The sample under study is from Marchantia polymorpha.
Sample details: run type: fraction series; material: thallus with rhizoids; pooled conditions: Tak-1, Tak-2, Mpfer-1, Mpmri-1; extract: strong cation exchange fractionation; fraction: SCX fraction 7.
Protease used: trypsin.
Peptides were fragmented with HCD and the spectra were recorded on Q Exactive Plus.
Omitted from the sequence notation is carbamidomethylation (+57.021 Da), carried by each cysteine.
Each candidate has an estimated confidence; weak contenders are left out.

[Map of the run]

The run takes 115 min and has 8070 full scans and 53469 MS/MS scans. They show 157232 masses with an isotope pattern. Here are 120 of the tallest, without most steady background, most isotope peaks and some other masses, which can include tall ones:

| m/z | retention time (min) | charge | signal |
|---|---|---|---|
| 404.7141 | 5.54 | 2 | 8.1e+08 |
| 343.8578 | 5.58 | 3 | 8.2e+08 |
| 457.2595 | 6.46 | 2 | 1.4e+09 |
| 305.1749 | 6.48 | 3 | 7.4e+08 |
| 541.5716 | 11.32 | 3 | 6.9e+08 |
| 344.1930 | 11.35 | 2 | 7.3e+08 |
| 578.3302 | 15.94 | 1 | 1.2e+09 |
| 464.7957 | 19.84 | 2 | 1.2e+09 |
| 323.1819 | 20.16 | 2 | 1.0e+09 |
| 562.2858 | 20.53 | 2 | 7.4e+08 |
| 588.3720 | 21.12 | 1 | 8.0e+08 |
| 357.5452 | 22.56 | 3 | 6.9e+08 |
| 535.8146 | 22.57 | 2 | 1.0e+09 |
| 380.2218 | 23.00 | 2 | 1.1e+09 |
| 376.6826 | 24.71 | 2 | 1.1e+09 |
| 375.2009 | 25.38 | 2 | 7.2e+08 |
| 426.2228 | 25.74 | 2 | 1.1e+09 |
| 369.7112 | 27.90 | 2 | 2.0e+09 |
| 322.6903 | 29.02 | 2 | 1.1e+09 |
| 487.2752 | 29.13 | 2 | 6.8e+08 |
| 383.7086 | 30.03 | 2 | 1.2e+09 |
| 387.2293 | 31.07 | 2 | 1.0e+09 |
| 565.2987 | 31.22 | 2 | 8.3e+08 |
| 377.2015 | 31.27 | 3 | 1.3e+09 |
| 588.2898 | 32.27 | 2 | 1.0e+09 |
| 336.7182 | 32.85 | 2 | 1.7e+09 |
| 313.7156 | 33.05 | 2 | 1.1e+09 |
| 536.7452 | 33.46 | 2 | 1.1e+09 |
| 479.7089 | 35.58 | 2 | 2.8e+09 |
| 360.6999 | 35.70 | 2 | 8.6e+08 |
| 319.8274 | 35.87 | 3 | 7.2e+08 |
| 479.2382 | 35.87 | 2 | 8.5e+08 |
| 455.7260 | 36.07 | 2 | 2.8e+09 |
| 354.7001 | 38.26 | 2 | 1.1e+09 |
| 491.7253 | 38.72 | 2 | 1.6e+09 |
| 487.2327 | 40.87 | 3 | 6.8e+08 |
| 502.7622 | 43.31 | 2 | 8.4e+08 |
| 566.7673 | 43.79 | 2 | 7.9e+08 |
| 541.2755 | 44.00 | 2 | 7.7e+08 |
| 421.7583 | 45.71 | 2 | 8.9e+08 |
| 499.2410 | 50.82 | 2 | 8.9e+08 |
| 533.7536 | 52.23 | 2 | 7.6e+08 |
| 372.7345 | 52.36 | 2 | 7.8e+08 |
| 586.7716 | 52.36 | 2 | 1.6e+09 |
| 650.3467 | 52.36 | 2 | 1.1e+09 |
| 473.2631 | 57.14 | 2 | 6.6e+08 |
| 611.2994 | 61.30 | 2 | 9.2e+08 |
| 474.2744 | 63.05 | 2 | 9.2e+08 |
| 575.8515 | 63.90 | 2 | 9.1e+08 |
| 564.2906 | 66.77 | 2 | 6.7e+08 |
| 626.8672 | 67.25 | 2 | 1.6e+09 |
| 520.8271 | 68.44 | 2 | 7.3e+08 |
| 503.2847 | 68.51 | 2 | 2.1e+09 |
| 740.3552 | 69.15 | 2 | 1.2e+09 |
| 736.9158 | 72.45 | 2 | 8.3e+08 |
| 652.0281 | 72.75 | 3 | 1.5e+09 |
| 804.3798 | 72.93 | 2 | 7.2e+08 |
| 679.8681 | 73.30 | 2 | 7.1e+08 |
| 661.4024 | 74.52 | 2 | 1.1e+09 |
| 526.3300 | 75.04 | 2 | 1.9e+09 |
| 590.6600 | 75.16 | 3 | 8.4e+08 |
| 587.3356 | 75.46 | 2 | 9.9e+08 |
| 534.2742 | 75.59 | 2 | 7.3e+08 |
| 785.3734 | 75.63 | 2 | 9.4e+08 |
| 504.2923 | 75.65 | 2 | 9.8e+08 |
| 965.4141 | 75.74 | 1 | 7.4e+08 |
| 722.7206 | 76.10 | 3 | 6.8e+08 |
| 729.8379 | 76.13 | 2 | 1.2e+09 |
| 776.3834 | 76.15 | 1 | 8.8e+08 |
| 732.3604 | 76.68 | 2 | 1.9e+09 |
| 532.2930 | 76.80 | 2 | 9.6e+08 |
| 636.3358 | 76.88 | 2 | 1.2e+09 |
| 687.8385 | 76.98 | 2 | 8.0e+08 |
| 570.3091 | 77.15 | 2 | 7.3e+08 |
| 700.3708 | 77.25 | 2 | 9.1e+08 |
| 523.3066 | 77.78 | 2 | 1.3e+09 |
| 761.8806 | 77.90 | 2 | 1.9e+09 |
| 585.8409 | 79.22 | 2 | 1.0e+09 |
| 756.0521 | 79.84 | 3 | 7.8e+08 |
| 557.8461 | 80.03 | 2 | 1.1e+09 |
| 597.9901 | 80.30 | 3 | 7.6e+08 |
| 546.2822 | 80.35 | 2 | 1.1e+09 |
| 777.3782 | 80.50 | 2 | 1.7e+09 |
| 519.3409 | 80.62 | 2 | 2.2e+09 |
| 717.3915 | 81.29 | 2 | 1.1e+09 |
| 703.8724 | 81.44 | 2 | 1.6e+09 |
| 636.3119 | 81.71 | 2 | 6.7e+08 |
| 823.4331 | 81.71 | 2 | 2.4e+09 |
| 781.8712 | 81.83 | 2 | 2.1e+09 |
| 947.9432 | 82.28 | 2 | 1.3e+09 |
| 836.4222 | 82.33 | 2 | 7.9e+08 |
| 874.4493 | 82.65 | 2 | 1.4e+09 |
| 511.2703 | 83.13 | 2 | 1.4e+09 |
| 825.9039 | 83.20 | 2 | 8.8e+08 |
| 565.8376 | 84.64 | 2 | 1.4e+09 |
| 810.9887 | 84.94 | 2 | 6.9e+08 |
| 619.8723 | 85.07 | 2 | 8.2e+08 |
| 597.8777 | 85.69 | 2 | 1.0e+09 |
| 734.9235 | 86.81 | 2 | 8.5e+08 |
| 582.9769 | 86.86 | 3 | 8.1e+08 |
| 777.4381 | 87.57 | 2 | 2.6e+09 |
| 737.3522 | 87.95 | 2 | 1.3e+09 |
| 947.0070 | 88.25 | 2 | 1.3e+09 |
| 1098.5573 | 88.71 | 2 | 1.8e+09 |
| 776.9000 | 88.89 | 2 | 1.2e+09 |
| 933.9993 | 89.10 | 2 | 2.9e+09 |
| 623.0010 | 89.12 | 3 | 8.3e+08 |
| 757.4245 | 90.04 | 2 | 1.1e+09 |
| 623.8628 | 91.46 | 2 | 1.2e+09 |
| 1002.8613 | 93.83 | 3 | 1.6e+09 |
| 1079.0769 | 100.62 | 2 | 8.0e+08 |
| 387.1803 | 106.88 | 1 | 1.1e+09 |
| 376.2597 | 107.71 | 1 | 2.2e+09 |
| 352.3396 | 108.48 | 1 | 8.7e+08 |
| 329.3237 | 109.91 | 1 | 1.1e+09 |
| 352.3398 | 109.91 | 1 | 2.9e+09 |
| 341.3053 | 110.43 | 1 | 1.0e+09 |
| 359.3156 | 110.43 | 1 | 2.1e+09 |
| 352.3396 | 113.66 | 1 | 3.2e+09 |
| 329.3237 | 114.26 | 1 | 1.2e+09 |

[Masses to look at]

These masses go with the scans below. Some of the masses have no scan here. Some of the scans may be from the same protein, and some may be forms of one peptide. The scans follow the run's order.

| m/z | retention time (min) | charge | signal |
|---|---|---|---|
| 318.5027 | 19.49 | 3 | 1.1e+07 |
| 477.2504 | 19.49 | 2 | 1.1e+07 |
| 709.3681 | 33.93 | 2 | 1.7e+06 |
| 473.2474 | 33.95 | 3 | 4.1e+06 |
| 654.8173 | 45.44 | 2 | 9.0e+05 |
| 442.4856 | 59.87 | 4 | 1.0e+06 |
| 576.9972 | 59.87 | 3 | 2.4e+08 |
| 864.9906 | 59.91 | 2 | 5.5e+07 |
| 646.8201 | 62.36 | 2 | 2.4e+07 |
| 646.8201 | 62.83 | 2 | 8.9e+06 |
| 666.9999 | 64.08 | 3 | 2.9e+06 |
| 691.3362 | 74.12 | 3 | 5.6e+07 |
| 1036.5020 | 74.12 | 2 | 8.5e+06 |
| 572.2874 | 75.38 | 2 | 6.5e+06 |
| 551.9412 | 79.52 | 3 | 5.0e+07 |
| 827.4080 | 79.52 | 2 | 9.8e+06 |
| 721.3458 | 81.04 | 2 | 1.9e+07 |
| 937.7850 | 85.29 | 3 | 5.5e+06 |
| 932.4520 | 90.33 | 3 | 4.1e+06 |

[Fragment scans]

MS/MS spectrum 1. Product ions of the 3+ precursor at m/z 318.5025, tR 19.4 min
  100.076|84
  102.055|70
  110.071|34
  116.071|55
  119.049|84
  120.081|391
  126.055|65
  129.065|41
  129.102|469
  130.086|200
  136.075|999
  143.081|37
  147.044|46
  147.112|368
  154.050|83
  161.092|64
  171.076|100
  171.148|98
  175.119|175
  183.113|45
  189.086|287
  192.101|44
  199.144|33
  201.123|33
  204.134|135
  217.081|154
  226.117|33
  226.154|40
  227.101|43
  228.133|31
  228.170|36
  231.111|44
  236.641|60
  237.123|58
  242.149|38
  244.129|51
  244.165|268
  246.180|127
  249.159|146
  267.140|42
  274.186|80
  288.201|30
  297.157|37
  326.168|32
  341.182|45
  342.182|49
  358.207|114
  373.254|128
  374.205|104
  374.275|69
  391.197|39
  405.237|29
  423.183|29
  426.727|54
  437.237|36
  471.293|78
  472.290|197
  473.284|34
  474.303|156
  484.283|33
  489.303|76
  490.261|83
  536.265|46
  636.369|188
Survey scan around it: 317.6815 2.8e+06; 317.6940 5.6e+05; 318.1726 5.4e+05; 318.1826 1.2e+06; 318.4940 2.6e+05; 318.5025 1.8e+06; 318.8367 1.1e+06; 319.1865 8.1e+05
Identified fragments: 147.112 y1 +K, 246.180 y2 +V, 374.275 y3 +K, 489.303 y4 +D, 636.369 y5 +F, 426.727 y7++ +SE, 189.086 b2 +TS, 129.102 y1-H2O, 130.086 y1-NH3, 228.170 y2-H2O, 471.293 y4-H2O, 236.641 y4-NH3++, 374.205 y6-H2O++, 171.076 b2-H2O, 161.092 a2, 391.197 internal-FDK, 490.261 internal-FDKV, 102.055 immonium E, 120.081 immonium F
Best candidate: TSEFDKVK (high)
Protein: N-acyl-aliphatic-L-amino acid amidohydrolase (AXG93_2175s1230, A0A176W631)

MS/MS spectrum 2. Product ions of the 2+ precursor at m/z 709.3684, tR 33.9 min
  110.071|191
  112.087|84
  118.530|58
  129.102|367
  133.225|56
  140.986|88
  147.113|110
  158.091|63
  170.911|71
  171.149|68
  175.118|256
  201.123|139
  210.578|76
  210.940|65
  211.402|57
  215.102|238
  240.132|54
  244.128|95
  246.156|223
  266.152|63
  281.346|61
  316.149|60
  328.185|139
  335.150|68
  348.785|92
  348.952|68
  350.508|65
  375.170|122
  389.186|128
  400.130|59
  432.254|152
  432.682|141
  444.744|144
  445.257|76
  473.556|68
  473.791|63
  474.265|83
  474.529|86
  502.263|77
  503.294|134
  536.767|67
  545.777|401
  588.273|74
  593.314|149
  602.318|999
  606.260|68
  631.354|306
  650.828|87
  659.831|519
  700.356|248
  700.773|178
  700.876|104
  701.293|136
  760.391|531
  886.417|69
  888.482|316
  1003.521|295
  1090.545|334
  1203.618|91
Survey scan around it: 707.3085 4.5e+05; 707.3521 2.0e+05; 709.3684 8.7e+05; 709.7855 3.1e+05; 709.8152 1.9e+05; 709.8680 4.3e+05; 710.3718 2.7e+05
Identified fragments: 175.118 y1 +R, 246.156 y2 +A, 432.254 y4 +SV, 503.294 y5 +A, 631.354 y6 +Q, 760.391 y7 +E, 888.482 y8 +K, 444.744 y8++, 1003.521 y9 +D, 502.263 y9++, 1090.545 y10 +S, 545.777 y10++, 1203.618 y11 +L, 602.318 y11++, 659.831 y12++ +D, 215.102 b2 +VD, 328.185 b3 +L, 158.091 y1-NH3, 536.767 y10-H2O++, 593.314 y11-H2O++, 650.828 y12-H2O++, 700.356 precursor-H2O++, 201.123 internal-LS, 244.128 internal-DK, 316.149 internal-DLS, 112.087 immonium R-NH3
Best candidate: VDLSDKEQASVAR (high)
Protein: N-acyl-aliphatic-L-amino acid amidohydrolase (AXG93_2175s1230, A0A176W631)

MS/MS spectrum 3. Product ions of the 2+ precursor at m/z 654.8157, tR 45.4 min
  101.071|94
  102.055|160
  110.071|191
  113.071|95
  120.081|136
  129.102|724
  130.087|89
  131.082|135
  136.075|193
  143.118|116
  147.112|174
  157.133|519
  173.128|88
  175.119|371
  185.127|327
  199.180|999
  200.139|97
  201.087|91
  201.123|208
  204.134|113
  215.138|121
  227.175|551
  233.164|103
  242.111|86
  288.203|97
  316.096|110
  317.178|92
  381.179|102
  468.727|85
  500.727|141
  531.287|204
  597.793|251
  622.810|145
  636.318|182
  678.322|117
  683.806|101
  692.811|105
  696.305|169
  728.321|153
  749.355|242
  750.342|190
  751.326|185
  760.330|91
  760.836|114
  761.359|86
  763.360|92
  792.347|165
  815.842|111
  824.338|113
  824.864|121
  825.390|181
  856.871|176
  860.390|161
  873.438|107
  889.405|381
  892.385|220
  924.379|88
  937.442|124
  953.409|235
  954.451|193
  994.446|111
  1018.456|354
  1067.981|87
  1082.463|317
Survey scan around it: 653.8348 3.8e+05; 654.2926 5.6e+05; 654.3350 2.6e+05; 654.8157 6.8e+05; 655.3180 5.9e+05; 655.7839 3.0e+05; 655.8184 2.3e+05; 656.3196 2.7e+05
Identified fragments: 175.119 y1 +R, 288.203 y2 +L, 531.287 y4 +EN, 678.322 y5 +M[Oxidation], 749.355 y6 +A, 953.409 y8 +GM[Oxidation], 1082.463 y9 +E, 227.175 b2 +LL, 1018.456 y9-CH4SO, 760.330 b7-H2O, 199.180 a2, 102.055 immonium E
Best candidate: LLEGM[Oxidation]AM[Oxidation]ENLR (high)
Protein: N-acyl-aliphatic-L-amino acid amidohydrolase (AXG93_2175s1230, A0A176W631)

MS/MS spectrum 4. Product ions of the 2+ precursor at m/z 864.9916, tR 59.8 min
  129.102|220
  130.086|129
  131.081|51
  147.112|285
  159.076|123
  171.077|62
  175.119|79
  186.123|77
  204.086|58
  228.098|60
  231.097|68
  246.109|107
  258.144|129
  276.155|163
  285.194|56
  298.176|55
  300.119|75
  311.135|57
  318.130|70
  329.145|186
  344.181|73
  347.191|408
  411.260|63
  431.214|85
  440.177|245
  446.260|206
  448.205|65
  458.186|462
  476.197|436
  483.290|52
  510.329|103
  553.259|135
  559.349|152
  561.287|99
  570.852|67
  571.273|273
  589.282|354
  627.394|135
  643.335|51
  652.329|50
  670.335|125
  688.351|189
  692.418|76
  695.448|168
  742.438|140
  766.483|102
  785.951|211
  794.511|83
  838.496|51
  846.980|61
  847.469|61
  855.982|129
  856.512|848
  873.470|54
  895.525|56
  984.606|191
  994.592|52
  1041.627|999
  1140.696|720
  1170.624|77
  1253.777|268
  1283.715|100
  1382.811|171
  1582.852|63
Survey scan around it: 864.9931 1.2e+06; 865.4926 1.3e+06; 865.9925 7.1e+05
Identified fragments: 147.112 y1 +K, 276.155 y2 +E, 347.191 y3 +A, 446.260 y4 +V, 559.349 y5 +L, 856.512 y8 +PTV, 984.606 y9 +K, 1041.627 y10 +G, 1140.696 y11 +V, 570.852 y11++, 1253.777 y12 +I, 627.394 y12++, 742.438 y14++ +TE, 785.951 y15++ +S, 159.076 b2 +SA, 246.109 b3 +S, 476.197 b5 +TE, 589.282 b6 +I, 688.351 b7 +V, 873.470 b9 +GK, 1170.624 b12 +PTV, 1283.715 b13 +L, 1582.852 b16 +VAE, 129.102 y1-H2O, 130.086 y1-NH3, 258.144 y2-H2O, 838.496 y8-H2O, 228.098 b3-H2O, 329.145 b4-H2O, 458.186 b5-H2O, 571.273 b6-H2O, 670.335 b7-H2O, 131.081 a2, 448.205 a5, 561.287 a6, 855.982 precursor-H2O++, 186.123 internal-GK, 231.097 internal-TE, 298.176 internal-PTV, 300.119 internal-STE-H2O, 318.130 internal-STE, 344.181 internal-TEI, 411.260 internal-PTVL, 431.214 internal-STEI, 510.329 internal-PTVLV
Best candidate: SASTEIVGKPTVLVAEK (high)
Protein: D-3-phosphoglycerate dehydrogenase (AXG93_1333s1150, A0A176WQX5)

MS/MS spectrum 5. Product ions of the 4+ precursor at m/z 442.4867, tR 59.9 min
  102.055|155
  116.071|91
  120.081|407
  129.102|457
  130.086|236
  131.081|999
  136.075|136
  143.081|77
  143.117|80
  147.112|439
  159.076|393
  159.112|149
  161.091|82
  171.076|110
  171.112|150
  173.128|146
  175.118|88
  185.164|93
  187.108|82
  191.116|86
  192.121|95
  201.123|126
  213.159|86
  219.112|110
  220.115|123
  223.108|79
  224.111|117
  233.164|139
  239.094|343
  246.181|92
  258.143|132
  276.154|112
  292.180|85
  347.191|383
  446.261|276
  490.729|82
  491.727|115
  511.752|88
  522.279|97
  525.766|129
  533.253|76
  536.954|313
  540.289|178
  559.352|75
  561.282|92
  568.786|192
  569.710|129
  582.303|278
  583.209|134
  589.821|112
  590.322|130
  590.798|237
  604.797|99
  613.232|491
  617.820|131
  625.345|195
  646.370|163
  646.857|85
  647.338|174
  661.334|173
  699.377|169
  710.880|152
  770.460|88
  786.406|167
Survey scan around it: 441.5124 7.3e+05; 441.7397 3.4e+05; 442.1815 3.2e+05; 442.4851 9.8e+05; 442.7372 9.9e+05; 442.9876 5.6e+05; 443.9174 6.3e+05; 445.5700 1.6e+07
Identified fragments: no ion series assigned
Best candidate: unknown

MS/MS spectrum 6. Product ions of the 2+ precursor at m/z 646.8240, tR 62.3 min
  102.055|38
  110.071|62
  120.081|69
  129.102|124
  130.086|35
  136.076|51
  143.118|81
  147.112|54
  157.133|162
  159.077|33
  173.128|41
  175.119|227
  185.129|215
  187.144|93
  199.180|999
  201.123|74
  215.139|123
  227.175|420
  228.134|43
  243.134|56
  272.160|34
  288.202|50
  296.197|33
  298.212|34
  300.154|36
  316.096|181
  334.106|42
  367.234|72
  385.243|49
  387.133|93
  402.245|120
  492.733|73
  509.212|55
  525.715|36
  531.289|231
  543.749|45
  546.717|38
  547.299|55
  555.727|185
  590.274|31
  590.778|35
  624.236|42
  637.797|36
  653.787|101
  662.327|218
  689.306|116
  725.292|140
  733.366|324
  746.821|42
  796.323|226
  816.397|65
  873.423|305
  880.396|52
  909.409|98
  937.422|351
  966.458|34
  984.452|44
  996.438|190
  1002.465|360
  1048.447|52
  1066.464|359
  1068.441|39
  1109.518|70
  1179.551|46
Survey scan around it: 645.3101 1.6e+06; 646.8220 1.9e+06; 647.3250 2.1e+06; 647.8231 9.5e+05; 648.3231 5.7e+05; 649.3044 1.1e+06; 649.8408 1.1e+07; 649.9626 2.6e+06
Against scan 3, this peptide measures about 15.98 Da lighter. The peaks in common include scan 3's b2, y1, y2 and y4. Shifted by that mass: scan 3's y5 to 662.327, y6 to 733.366, y8 to 937.422, y9 to 1066.464.
Identified fragments: 175.119 y1 +R, 288.202 y2 +L, 402.245 y3 +N, 531.289 y4 +E, 662.327 y5 +M, 733.366 y6 +A, 880.396 y7 +M[Oxidation], 937.422 y8 +G, 1066.464 y9 +E, 1179.551 y10 +L, 590.274 y10++, 227.175 b2 +LL, 816.397 y7-CH4SO, 873.423 y8-CH4SO, 1002.465 y9-CH4SO, 1048.447 y9-H2O, 199.180 a2, 215.139 internal-LE-CO, 228.134 internal-NL, 243.134 internal-LE, 300.154 internal-LEG, 316.096 internal-EGM[Oxidation]-H2O, 334.106 internal-EGM[Oxidation], 102.055 immonium E, 590.778 y10++ M+1
Best candidate: LLEGM[Oxidation]AMENLR (fairly high)
Protein: N-acyl-aliphatic-L-amino acid amidohydrolase (AXG93_2175s1230, A0A176W631)

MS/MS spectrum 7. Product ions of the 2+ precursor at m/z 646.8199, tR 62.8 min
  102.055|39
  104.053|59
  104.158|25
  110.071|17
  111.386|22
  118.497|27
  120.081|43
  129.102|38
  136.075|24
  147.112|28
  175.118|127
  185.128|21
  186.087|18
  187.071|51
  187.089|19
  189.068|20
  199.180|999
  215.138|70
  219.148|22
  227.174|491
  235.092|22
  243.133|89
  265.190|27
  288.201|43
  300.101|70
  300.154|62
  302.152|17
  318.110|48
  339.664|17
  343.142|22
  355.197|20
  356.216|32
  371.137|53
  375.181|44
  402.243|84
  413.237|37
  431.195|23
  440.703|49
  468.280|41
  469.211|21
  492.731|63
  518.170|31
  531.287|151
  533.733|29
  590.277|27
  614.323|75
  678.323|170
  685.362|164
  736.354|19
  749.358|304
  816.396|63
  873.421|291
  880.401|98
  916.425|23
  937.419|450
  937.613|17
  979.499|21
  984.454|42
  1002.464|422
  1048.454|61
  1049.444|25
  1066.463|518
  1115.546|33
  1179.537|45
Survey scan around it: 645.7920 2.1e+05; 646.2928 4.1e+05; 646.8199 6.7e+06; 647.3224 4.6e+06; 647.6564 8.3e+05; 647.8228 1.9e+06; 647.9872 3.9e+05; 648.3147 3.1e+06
The same precursor as scan 6. A modification may sit on another residue here, which would move the fragments between the two sites. Recurring here: scan 6's y2, y3, y4, y7, y8, y9, y10 and y10++.
Identified fragments: 175.118 y1 +R, 288.201 y2 +L, 402.243 y3 +N, 531.287 y4 +E, 678.323 y5 +M[Oxidation], 339.664 y5++, 749.358 y6 +A, 375.181 y6++, 880.401 y7 +M, 440.703 y7++, 937.419 y8 +G, 469.211 y8++, 1066.463 y9 +E, 533.733 y9++, 1179.537 y10 +L, 590.277 y10++, 227.174 b2 +LL, 356.216 b3 +E, 413.237 b4 +G, 614.323 y5-CH4SO, 685.362 y6-CH4SO, 816.396 y7-CH4SO, 873.421 y8-CH4SO, 1002.464 y9-CH4SO, 1048.454 y9-H2O, 1049.444 y9-NH3, 1115.546 y10-CH4SO, 199.180 a2, 187.071 internal-EG, 189.068 internal-GM, 215.138 internal-LE-CO, 243.133 internal-LE, 300.101 internal-EGM-H2O, 300.154 internal-LEG, 318.110 internal-EGM, 431.195 internal-LEGM, 102.055 immonium E, 104.053 immonium M
Best candidate: LLEGMAM[Oxidation]ENLR (high)
Protein: N-acyl-aliphatic-L-amino acid amidohydrolase (AXG93_2175s1230, A0A176W631)

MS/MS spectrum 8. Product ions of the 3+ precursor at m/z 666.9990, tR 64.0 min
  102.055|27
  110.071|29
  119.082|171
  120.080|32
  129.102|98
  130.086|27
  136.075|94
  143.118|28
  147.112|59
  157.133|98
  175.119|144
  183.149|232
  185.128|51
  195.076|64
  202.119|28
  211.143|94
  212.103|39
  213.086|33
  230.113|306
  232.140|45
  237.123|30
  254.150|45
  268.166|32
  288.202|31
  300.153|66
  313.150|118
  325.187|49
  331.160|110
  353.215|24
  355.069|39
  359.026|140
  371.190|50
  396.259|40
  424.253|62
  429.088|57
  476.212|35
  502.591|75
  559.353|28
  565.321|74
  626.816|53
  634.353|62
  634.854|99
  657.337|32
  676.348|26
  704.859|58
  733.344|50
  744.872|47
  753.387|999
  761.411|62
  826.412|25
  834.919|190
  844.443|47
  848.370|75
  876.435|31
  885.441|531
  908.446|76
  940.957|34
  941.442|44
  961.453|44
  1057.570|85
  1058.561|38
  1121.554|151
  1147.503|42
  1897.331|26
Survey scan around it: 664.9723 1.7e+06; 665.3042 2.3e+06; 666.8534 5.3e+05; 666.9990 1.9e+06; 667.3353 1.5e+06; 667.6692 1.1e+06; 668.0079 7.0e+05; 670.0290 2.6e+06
Identified fragments: 175.119 y1 +R, 565.321 y4 +AYR, 626.816 y11++, 676.348 y12++ +V, 704.859 y13++ +G, 753.387 y14++ +P, 834.919 y15++ +Y, 885.441 y16++ +T, 230.113 b2 +TQ, 331.160 b3 +T, 744.872 y14-NH3++, 826.412 y15-NH3++, 876.435 y16-H2O++, 940.957 y17-NH3++, 212.103 b2-H2O, 213.086 b2-NH3, 313.150 b3-H2O, 476.212 b4-H2O, 202.119 a2, 254.150 internal-PGV, 300.153 internal-AEV, 353.215 internal-PGVV, 102.055 immonium E, 136.075 immonium Y
Best candidate: TQTYPGVVSSAEVDAYRR (high)
Protein: RNA helicase (AXG93_4548s1280, A0A176W8N1)

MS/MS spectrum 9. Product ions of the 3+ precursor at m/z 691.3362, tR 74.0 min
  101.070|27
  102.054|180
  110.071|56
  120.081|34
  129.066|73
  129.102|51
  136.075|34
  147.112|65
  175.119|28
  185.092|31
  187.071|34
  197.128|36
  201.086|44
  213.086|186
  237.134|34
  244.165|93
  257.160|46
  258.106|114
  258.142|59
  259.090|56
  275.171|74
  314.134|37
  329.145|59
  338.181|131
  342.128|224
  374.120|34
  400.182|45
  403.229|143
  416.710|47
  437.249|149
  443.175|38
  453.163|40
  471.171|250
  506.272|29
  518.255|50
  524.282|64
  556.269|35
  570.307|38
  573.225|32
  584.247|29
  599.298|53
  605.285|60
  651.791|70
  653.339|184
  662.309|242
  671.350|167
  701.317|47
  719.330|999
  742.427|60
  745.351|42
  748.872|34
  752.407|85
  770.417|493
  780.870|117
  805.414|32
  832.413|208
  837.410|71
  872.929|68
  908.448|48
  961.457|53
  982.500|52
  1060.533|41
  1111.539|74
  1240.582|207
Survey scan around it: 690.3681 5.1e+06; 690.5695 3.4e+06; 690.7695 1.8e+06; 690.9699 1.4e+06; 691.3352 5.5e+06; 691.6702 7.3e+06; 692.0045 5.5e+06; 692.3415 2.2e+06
Identified fragments: 147.112 y1 +K, 275.171 y2 +Q, 403.229 y4 +GA, 518.255 y5 +D, 605.285 y6 +S, 662.309 y7 +G, 719.330 y8 +G, 832.413 y9 +I, 416.710 y9++, 961.457 y10 +E, 651.791 y13++ +PDE, 338.181 b3 +SIH, 437.249 b4 +V, 524.282 b5 +S, 671.350 b6 +F, 770.417 b7 +V, 982.500 b9 +PD, 1111.539 b10 +E, 556.269 b10++, 1240.582 b11 +E, 129.102 y1-H2O, 257.160 y2-H2O, 258.142 y2-NH3, 506.272 b5-H2O, 653.339 b6-H2O, 752.407 b7-H2O, 742.427 a7, 129.066 internal-GA, 185.092 internal-PD-CO, 197.128 internal-VP, 213.086 internal-PD, 237.134 internal-HV, 259.090 internal-EE, 342.128 internal-PDE, 374.120 internal-DEE, 471.171 internal-PDEE, 101.070 immonium Q, 102.054 immonium E, 110.071 immonium H, 120.081 immonium F
Best candidate: SIHVSFVPDEEIGGSDGAQK (high)
Protein: N-acyl-aliphatic-L-amino acid amidohydrolase (AXG93_2175s1230, A0A176W631)

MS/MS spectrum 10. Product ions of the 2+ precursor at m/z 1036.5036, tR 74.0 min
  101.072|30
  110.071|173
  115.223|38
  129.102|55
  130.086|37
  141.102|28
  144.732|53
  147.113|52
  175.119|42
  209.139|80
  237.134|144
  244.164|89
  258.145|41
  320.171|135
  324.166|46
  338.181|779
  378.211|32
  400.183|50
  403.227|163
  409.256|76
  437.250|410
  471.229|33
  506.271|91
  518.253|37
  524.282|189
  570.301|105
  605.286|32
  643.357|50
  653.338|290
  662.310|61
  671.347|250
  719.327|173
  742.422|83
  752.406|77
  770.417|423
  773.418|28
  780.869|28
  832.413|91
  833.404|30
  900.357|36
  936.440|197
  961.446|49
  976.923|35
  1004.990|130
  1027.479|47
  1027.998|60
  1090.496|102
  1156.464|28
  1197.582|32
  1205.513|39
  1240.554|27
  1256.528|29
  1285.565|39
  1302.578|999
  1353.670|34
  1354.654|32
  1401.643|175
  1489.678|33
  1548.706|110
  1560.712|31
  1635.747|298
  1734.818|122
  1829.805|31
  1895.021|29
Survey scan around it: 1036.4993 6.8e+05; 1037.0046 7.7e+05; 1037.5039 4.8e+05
Same neutral mass as scan 9, at another charge and at about the same time. The peaks in common include scan 9's y1, y4, y5, y6, y7, y8, y9 and y10.
Identified fragments: 147.113 y1 +K, 403.227 y4 +GAQ, 518.253 y5 +D, 605.286 y6 +S, 662.310 y7 +G, 719.327 y8 +G, 832.413 y9 +I, 961.446 y10 +E, 1090.496 y11 +E, 1205.513 y12 +D, 1302.578 y13 +P, 1401.643 y14 +V, 1548.706 y15 +F, 1635.747 y16 +S, 1734.818 y17 +V, 936.440 y18++ +H, 338.181 b3 +SIH, 437.250 b4 +V, 524.282 b5 +S, 671.347 b6 +F, 770.417 b7 +V, 1353.670 b12, 129.102 y1-H2O, 130.086 y1-NH3, 258.145 y2-NH3, 1285.565 y13-NH3, 320.171 b3-H2O, 506.271 b5-H2O, 653.338 b6-H2O, 752.406 b7-H2O, 409.256 a4, 643.357 a6, 742.422 a7, 1027.479 precursor-H2O++, 209.139 internal-HV-CO, 237.134 internal-HV, 324.166 internal-HVS, 101.072 immonium Q, 110.071 immonium H
Best candidate: SIHVSFVPDEEIGGSDGAQK (high)
Protein: N-acyl-aliphatic-L-amino acid amidohydrolase (AXG93_2175s1230, A0A176W631)

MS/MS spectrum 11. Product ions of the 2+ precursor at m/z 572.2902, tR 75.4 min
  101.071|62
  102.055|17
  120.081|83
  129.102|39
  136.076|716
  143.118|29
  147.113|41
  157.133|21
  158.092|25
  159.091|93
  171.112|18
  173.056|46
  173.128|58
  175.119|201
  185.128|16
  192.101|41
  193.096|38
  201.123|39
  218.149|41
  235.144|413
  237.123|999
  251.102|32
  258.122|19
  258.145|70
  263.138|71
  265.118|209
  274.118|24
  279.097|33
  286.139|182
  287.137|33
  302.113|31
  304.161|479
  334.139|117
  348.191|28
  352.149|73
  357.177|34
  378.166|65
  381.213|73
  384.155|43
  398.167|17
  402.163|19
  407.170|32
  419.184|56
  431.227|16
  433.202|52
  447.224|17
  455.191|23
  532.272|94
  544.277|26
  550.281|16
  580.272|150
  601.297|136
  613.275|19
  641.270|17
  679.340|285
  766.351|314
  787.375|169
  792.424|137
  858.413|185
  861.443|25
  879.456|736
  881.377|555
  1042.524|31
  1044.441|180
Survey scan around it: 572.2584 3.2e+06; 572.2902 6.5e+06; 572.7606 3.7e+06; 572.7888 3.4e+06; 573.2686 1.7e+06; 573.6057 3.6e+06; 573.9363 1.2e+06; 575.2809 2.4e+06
Identified fragments: 175.119 y1 +R, 304.161 y2 +E, 419.184 y3 +D, 532.272 y4 +L, 679.340 y5 +F, 792.424 y6 +L, 879.456 y7 +S, 1042.524 y8 +Y, 265.118 b2 +TY, 352.149 b3 +S, 158.092 y1-NH3, 287.137 y2-NH3, 402.163 y3-NH3, 861.443 y7-H2O, 431.227 y7-H2O++, 334.139 b3-H2O, 447.224 b4-H2O, 237.123 a2, 173.128 internal-SL-CO, 201.123 internal-SL, 251.102 internal-YS, 348.191 internal-SLF, 102.055 immonium E, 120.081 immonium F, 136.076 immonium Y
Best candidate: TYSLFLDER (high)
Protein: ENTH domain-containing protein (AXG93_3271s1420, A0A176VMN3)
Likely interfering peptide: DGLAWGYYAK, charge 2, m/z 572.28; its peaks: 147.113 y1, 173.056 b2, 218.149 y2, 286.139 b3, 357.177 b4, 381.213 y3, 544.277 y4, 601.297 y5, 787.375 y6, 858.413 y7

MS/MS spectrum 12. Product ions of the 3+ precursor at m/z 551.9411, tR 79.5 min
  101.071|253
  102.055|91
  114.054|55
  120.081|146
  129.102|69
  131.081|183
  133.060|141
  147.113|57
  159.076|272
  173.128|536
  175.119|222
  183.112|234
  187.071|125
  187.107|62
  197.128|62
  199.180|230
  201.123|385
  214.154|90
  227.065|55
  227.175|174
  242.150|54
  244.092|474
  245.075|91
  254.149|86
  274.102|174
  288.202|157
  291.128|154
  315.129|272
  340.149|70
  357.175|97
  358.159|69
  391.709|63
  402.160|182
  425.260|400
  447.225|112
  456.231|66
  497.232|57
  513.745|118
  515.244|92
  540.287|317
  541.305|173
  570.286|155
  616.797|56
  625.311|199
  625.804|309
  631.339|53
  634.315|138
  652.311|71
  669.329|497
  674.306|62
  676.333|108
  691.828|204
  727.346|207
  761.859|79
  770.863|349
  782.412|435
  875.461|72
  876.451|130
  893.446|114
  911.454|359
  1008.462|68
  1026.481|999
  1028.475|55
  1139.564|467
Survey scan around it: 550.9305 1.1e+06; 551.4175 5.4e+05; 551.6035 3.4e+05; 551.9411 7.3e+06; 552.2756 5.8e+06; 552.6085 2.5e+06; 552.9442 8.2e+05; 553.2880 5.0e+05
Identified fragments: 175.119 y1 +R, 288.202 y2 +L, 425.260 y3 +H, 540.287 y4 +D, 669.329 y5 +E, 782.412 y6 +L, 391.709 y6++, 911.454 y7 +E, 456.231 y7++, 1026.481 y8 +D, 513.745 y8++, 1139.564 y9 +L, 570.286 y9++, 634.315 y10++ +Q, 691.828 y11++ +D, 727.346 y12++ +A, 770.863 y13++ +S, 201.123 b2 +IS, 515.244 b5 +ADQ, 893.446 y7-H2O, 447.225 y7-H2O++, 1008.462 y8-H2O, 625.311 y10-H2O++, 625.804 y10-NH3++, 761.859 y13-H2O++, 183.112 b2-H2O, 254.149 b3-H2O, 497.232 b5-H2O, 173.128 a2, 131.081 internal-SA-CO, 159.076 internal-SA, 187.071 internal-AD, 214.154 internal-QL-CO, 227.065 internal-DE-H2O, 242.150 internal-QL, 244.092 internal-DQ, 245.075 internal-DE, 274.102 internal-SAD, 315.129 internal-ADQ, 340.149 internal-LDE-H2O, 357.175 internal-DQL, 358.159 internal-LDE, 402.160 internal-SADQ, 101.071 immonium Q, 102.055 immonium E
Best candidate: ISADQLDELEDHLR (high)
Protein: ENTH domain-containing protein (AXG93_3271s1420, A0A176VMN3)

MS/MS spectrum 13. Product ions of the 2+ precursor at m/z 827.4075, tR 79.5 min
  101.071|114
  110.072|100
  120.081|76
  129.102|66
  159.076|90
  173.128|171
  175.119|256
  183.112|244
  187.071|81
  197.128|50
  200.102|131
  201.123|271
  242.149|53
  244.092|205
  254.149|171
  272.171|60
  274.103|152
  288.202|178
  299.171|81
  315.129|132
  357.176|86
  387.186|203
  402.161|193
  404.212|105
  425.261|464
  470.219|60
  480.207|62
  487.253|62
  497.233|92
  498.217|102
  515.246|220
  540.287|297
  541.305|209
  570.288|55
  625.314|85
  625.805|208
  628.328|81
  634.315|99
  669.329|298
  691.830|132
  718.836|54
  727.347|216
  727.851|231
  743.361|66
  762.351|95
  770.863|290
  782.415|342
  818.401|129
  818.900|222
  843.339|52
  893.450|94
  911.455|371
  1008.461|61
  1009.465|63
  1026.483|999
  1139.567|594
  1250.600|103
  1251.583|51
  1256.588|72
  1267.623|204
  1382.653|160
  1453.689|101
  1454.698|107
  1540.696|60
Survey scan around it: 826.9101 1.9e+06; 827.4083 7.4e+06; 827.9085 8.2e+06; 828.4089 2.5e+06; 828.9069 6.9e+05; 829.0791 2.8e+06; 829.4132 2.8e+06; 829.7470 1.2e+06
Same neutral mass as scan 12, in a different charge state and at about the same time. Recurring here: scan 12's y7, y8, y9, y9++, y10++, y11++, y12++ and y13++.
Identified fragments: 175.119 y1 +R, 288.202 y2 +L, 425.261 y3 +H, 540.287 y4 +D, 669.329 y5 +E, 782.415 y6 +L, 911.455 y7 +E, 1026.483 y8 +D, 1139.567 y9 +L, 570.288 y9++, 1267.623 y10 +Q, 634.315 y10++, 1382.653 y11 +D, 691.830 y11++, 1453.689 y12 +A, 727.347 y12++, 770.863 y13++ +S, 201.123 b2 +IS, 387.186 b4 +AD, 515.246 b5 +Q, 628.328 b6 +L, 743.361 b7 +D, 893.450 y7-H2O, 1009.465 y8-NH3, 1250.600 y10-NH3, 625.314 y10-H2O++, 625.805 y10-NH3++, 718.836 y12-NH3++, 762.351 y13-NH3++, 183.112 b2-H2O, 254.149 b3-H2O, 497.233 b5-H2O, 498.217 b5-NH3, 173.128 a2, 487.253 a5, 818.401 precursor-H2O++, 818.900 precursor-NH3++, 159.076 internal-SA, 187.071 internal-AD, 242.149 internal-QL, 244.092 internal-DQ, 274.103 internal-SAD, 315.129 internal-ADQ, 357.176 internal-DQL, 402.161 internal-SADQ, 101.071 immonium Q, 110.072 immonium H, 727.851 y12++ M+1, 1454.698 y12 M+1
Best candidate: ISADQLDELEDHLR (high)
Protein: ENTH domain-containing protein (AXG93_3271s1420, A0A176VMN3)

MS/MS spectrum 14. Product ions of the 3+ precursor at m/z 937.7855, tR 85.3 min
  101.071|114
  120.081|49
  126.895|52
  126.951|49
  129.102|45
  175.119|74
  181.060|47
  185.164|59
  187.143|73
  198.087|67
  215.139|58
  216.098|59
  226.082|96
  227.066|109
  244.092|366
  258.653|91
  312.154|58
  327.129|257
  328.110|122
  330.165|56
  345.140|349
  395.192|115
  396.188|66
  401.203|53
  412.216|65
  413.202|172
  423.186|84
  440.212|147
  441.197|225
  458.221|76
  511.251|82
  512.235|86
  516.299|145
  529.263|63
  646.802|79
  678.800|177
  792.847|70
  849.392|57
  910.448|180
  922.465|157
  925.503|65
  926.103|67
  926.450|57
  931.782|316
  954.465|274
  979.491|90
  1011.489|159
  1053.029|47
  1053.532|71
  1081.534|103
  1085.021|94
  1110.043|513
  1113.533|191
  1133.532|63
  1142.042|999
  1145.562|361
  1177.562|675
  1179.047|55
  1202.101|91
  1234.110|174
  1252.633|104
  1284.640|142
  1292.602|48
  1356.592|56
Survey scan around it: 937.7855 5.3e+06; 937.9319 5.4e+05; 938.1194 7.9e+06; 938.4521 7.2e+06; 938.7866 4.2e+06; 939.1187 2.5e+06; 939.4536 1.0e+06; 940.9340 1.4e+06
Identified fragments: 175.119 y1 +R, 516.299 y4 +ANR, 258.653 y4++, 1356.592 y11, 678.800 y11++, 849.392 y14++ +LLD, 954.465 y16++ +PL, 1011.489 y17++ +N, 1085.021 y18++ +F, 1113.533 y19++ +G, 1142.042 y20++ +G, 1177.562 y21++ +A, 1234.110 y22++ +L, 244.092 b2 +QD, 345.140 b3 +T, 458.221 b4 +L, 529.263 b5 +A, 1292.602 y11-CH4SO, 646.802 y11-CH4SO++, 922.465 y16-CH4SO++, 979.491 y17-CH4SO++, 1053.029 y18-CH4SO++, 1081.534 y19-CH4SO++, 1110.043 y20-CH4SO++, 1133.532 y20-NH3++, 1145.562 y21-CH4SO++, 1202.101 y22-CH4SO++, 226.082 b2-H2O, 227.066 b2-NH3, 327.129 b3-H2O, 328.110 b3-NH3, 440.212 b4-H2O, 441.197 b4-NH3, 511.251 b5-H2O, 512.235 b5-NH3, 101.071 a1, 216.098 a2, 931.782 precursor-H2O+++, 187.143 internal-TL-CO, 215.139 internal-TL, 312.154 internal-DTL-H2O, 330.165 internal-DTL, 401.203 internal-DTLA, 120.081 immonium F, 1053.532 y18-CH4SO++ M+1
Best candidate: QDTLAGGFNPLLLDSM[Oxidation]YEQADANRR (high)
Protein: ENTH domain-containing protein (AXG93_3271s1420, A0A176VMN3)

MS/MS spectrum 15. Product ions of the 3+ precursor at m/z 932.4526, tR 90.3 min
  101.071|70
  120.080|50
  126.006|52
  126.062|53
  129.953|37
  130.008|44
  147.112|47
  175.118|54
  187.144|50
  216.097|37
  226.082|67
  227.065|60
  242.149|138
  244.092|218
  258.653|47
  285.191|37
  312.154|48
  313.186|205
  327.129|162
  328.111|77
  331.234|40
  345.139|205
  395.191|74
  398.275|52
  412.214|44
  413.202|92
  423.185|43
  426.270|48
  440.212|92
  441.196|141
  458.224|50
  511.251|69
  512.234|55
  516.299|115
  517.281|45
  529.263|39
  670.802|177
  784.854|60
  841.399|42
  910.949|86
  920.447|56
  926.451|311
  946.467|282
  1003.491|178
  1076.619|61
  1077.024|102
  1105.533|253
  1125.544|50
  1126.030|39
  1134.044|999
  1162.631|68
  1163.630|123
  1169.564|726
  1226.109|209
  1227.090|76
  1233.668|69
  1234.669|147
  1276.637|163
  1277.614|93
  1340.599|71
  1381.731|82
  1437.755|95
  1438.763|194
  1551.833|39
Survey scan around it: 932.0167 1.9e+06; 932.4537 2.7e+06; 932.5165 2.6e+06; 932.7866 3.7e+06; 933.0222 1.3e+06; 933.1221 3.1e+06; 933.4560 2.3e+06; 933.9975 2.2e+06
Against scan 14, this peptide measures about 16.00 Da lighter. The peaks in common include scan 14's b2, b3, b4, b5, y1, y4 and y4++. Moved by the same mass, divided by the ion's charge: that scan's y11 to 1340.599, y11++ to 670.802, y14++ to 841.399, y16++ to 946.467, y17++ to 1003.491.
Identified fragments: 175.118 y1 +R, 516.299 y4 +ANR, 258.653 y4++, 1340.599 y11, 670.802 y11++, 784.854 y13++ +LD, 841.399 y14++ +L, 946.467 y16++ +PL, 1003.491 y17++ +N, 1077.024 y18++ +F, 1105.533 y19++ +G, 1134.044 y20++ +G, 1169.564 y21++ +A, 1226.109 y22++ +L, 1276.637 y23++ +T, 244.092 b2 +QD, 345.139 b3 +T, 458.224 b4 +L, 529.263 b5 +A, 226.082 b2-H2O, 227.065 b2-NH3, 327.129 b3-H2O, 328.111 b3-NH3, 440.212 b4-H2O, 441.196 b4-NH3, 511.251 b5-H2O, 512.234 b5-NH3, 101.071 a1, 216.097 a2, 926.451 precursor-H2O+++, 242.149 internal-LAG, 120.080 immonium F
Best candidate: QDTLAGGFNPLLLDSMYEQADANRR (high)
Protein: ENTH domain-containing protein (AXG93_3271s1420, A0A176VMN3)

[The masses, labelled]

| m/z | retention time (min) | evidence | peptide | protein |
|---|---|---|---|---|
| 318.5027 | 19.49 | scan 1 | TSEFDKVK | N-acyl-aliphatic-L-amino acid amidohydrolase (A0A176W631) |
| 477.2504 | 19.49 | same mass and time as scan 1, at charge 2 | TSEFDKVK | N-acyl-aliphatic-L-amino acid amidohydrolase (A0A176W631) |
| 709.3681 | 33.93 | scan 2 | VDLSDKEQASVAR | N-acyl-aliphatic-L-amino acid amidohydrolase (A0A176W631) |
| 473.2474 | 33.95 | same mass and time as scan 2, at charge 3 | VDLSDKEQASVAR | N-acyl-aliphatic-L-amino acid amidohydrolase (A0A176W631) |
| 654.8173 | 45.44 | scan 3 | LLEGM[Oxidation]AM[Oxidation]ENLR | N-acyl-aliphatic-L-amino acid amidohydrolase (A0A176W631) |
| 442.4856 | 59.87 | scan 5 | unassigned | - |
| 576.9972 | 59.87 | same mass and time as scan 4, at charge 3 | SASTEIVGKPTVLVAEK | D-3-phosphoglycerate dehydrogenase (A0A176WQX5) |
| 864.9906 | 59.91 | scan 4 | SASTEIVGKPTVLVAEK | D-3-phosphoglycerate dehydrogenase (A0A176WQX5) |
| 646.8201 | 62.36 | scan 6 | LLEGM[Oxidation]AMENLR | N-acyl-aliphatic-L-amino acid amidohydrolase (A0A176W631) |
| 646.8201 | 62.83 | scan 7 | LLEGMAM[Oxidation]ENLR | N-acyl-aliphatic-L-amino acid amidohydrolase (A0A176W631) |
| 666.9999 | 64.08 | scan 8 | TQTYPGVVSSAEVDAYRR | RNA helicase (A0A176W8N1) |
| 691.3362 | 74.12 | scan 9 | SIHVSFVPDEEIGGSDGAQK | N-acyl-aliphatic-L-amino acid amidohydrolase (A0A176W631) |
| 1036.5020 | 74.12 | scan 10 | SIHVSFVPDEEIGGSDGAQK | N-acyl-aliphatic-L-amino acid amidohydrolase (A0A176W631) |
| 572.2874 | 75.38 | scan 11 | TYSLFLDER | ENTH domain-containing protein (A0A176VMN3) |
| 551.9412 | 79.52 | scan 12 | ISADQLDELEDHLR | ENTH domain-containing protein (A0A176VMN3) |
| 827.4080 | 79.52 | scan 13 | ISADQLDELEDHLR | ENTH domain-containing protein (A0A176VMN3) |
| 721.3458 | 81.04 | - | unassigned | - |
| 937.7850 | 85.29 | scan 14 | QDTLAGGFNPLLLDSM[Oxidation]YEQADANRR | ENTH domain-containing protein (A0A176VMN3) |
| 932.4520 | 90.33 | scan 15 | QDTLAGGFNPLLLDSMYEQADANRR | ENTH domain-containing protein (A0A176VMN3) |

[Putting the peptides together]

- Scans 1, 2, 3, 6, 7, 9 and 10: 4 peptides of N-acyl-aliphatic-L-amino acid amidohydrolase (AXG93_2175s1230, A0A176W631). These scans cover residues 40-52, 175-194, 247-257 and 268-275 of its 471 residues.
- Scans 11, 12, 13, 14 and 15: 3 peptides of ENTH domain-containing protein (AXG93_3271s1420, A0A176VMN3). These scans cover residues 142-150, 334-347 and 488-512 of its 762 residues.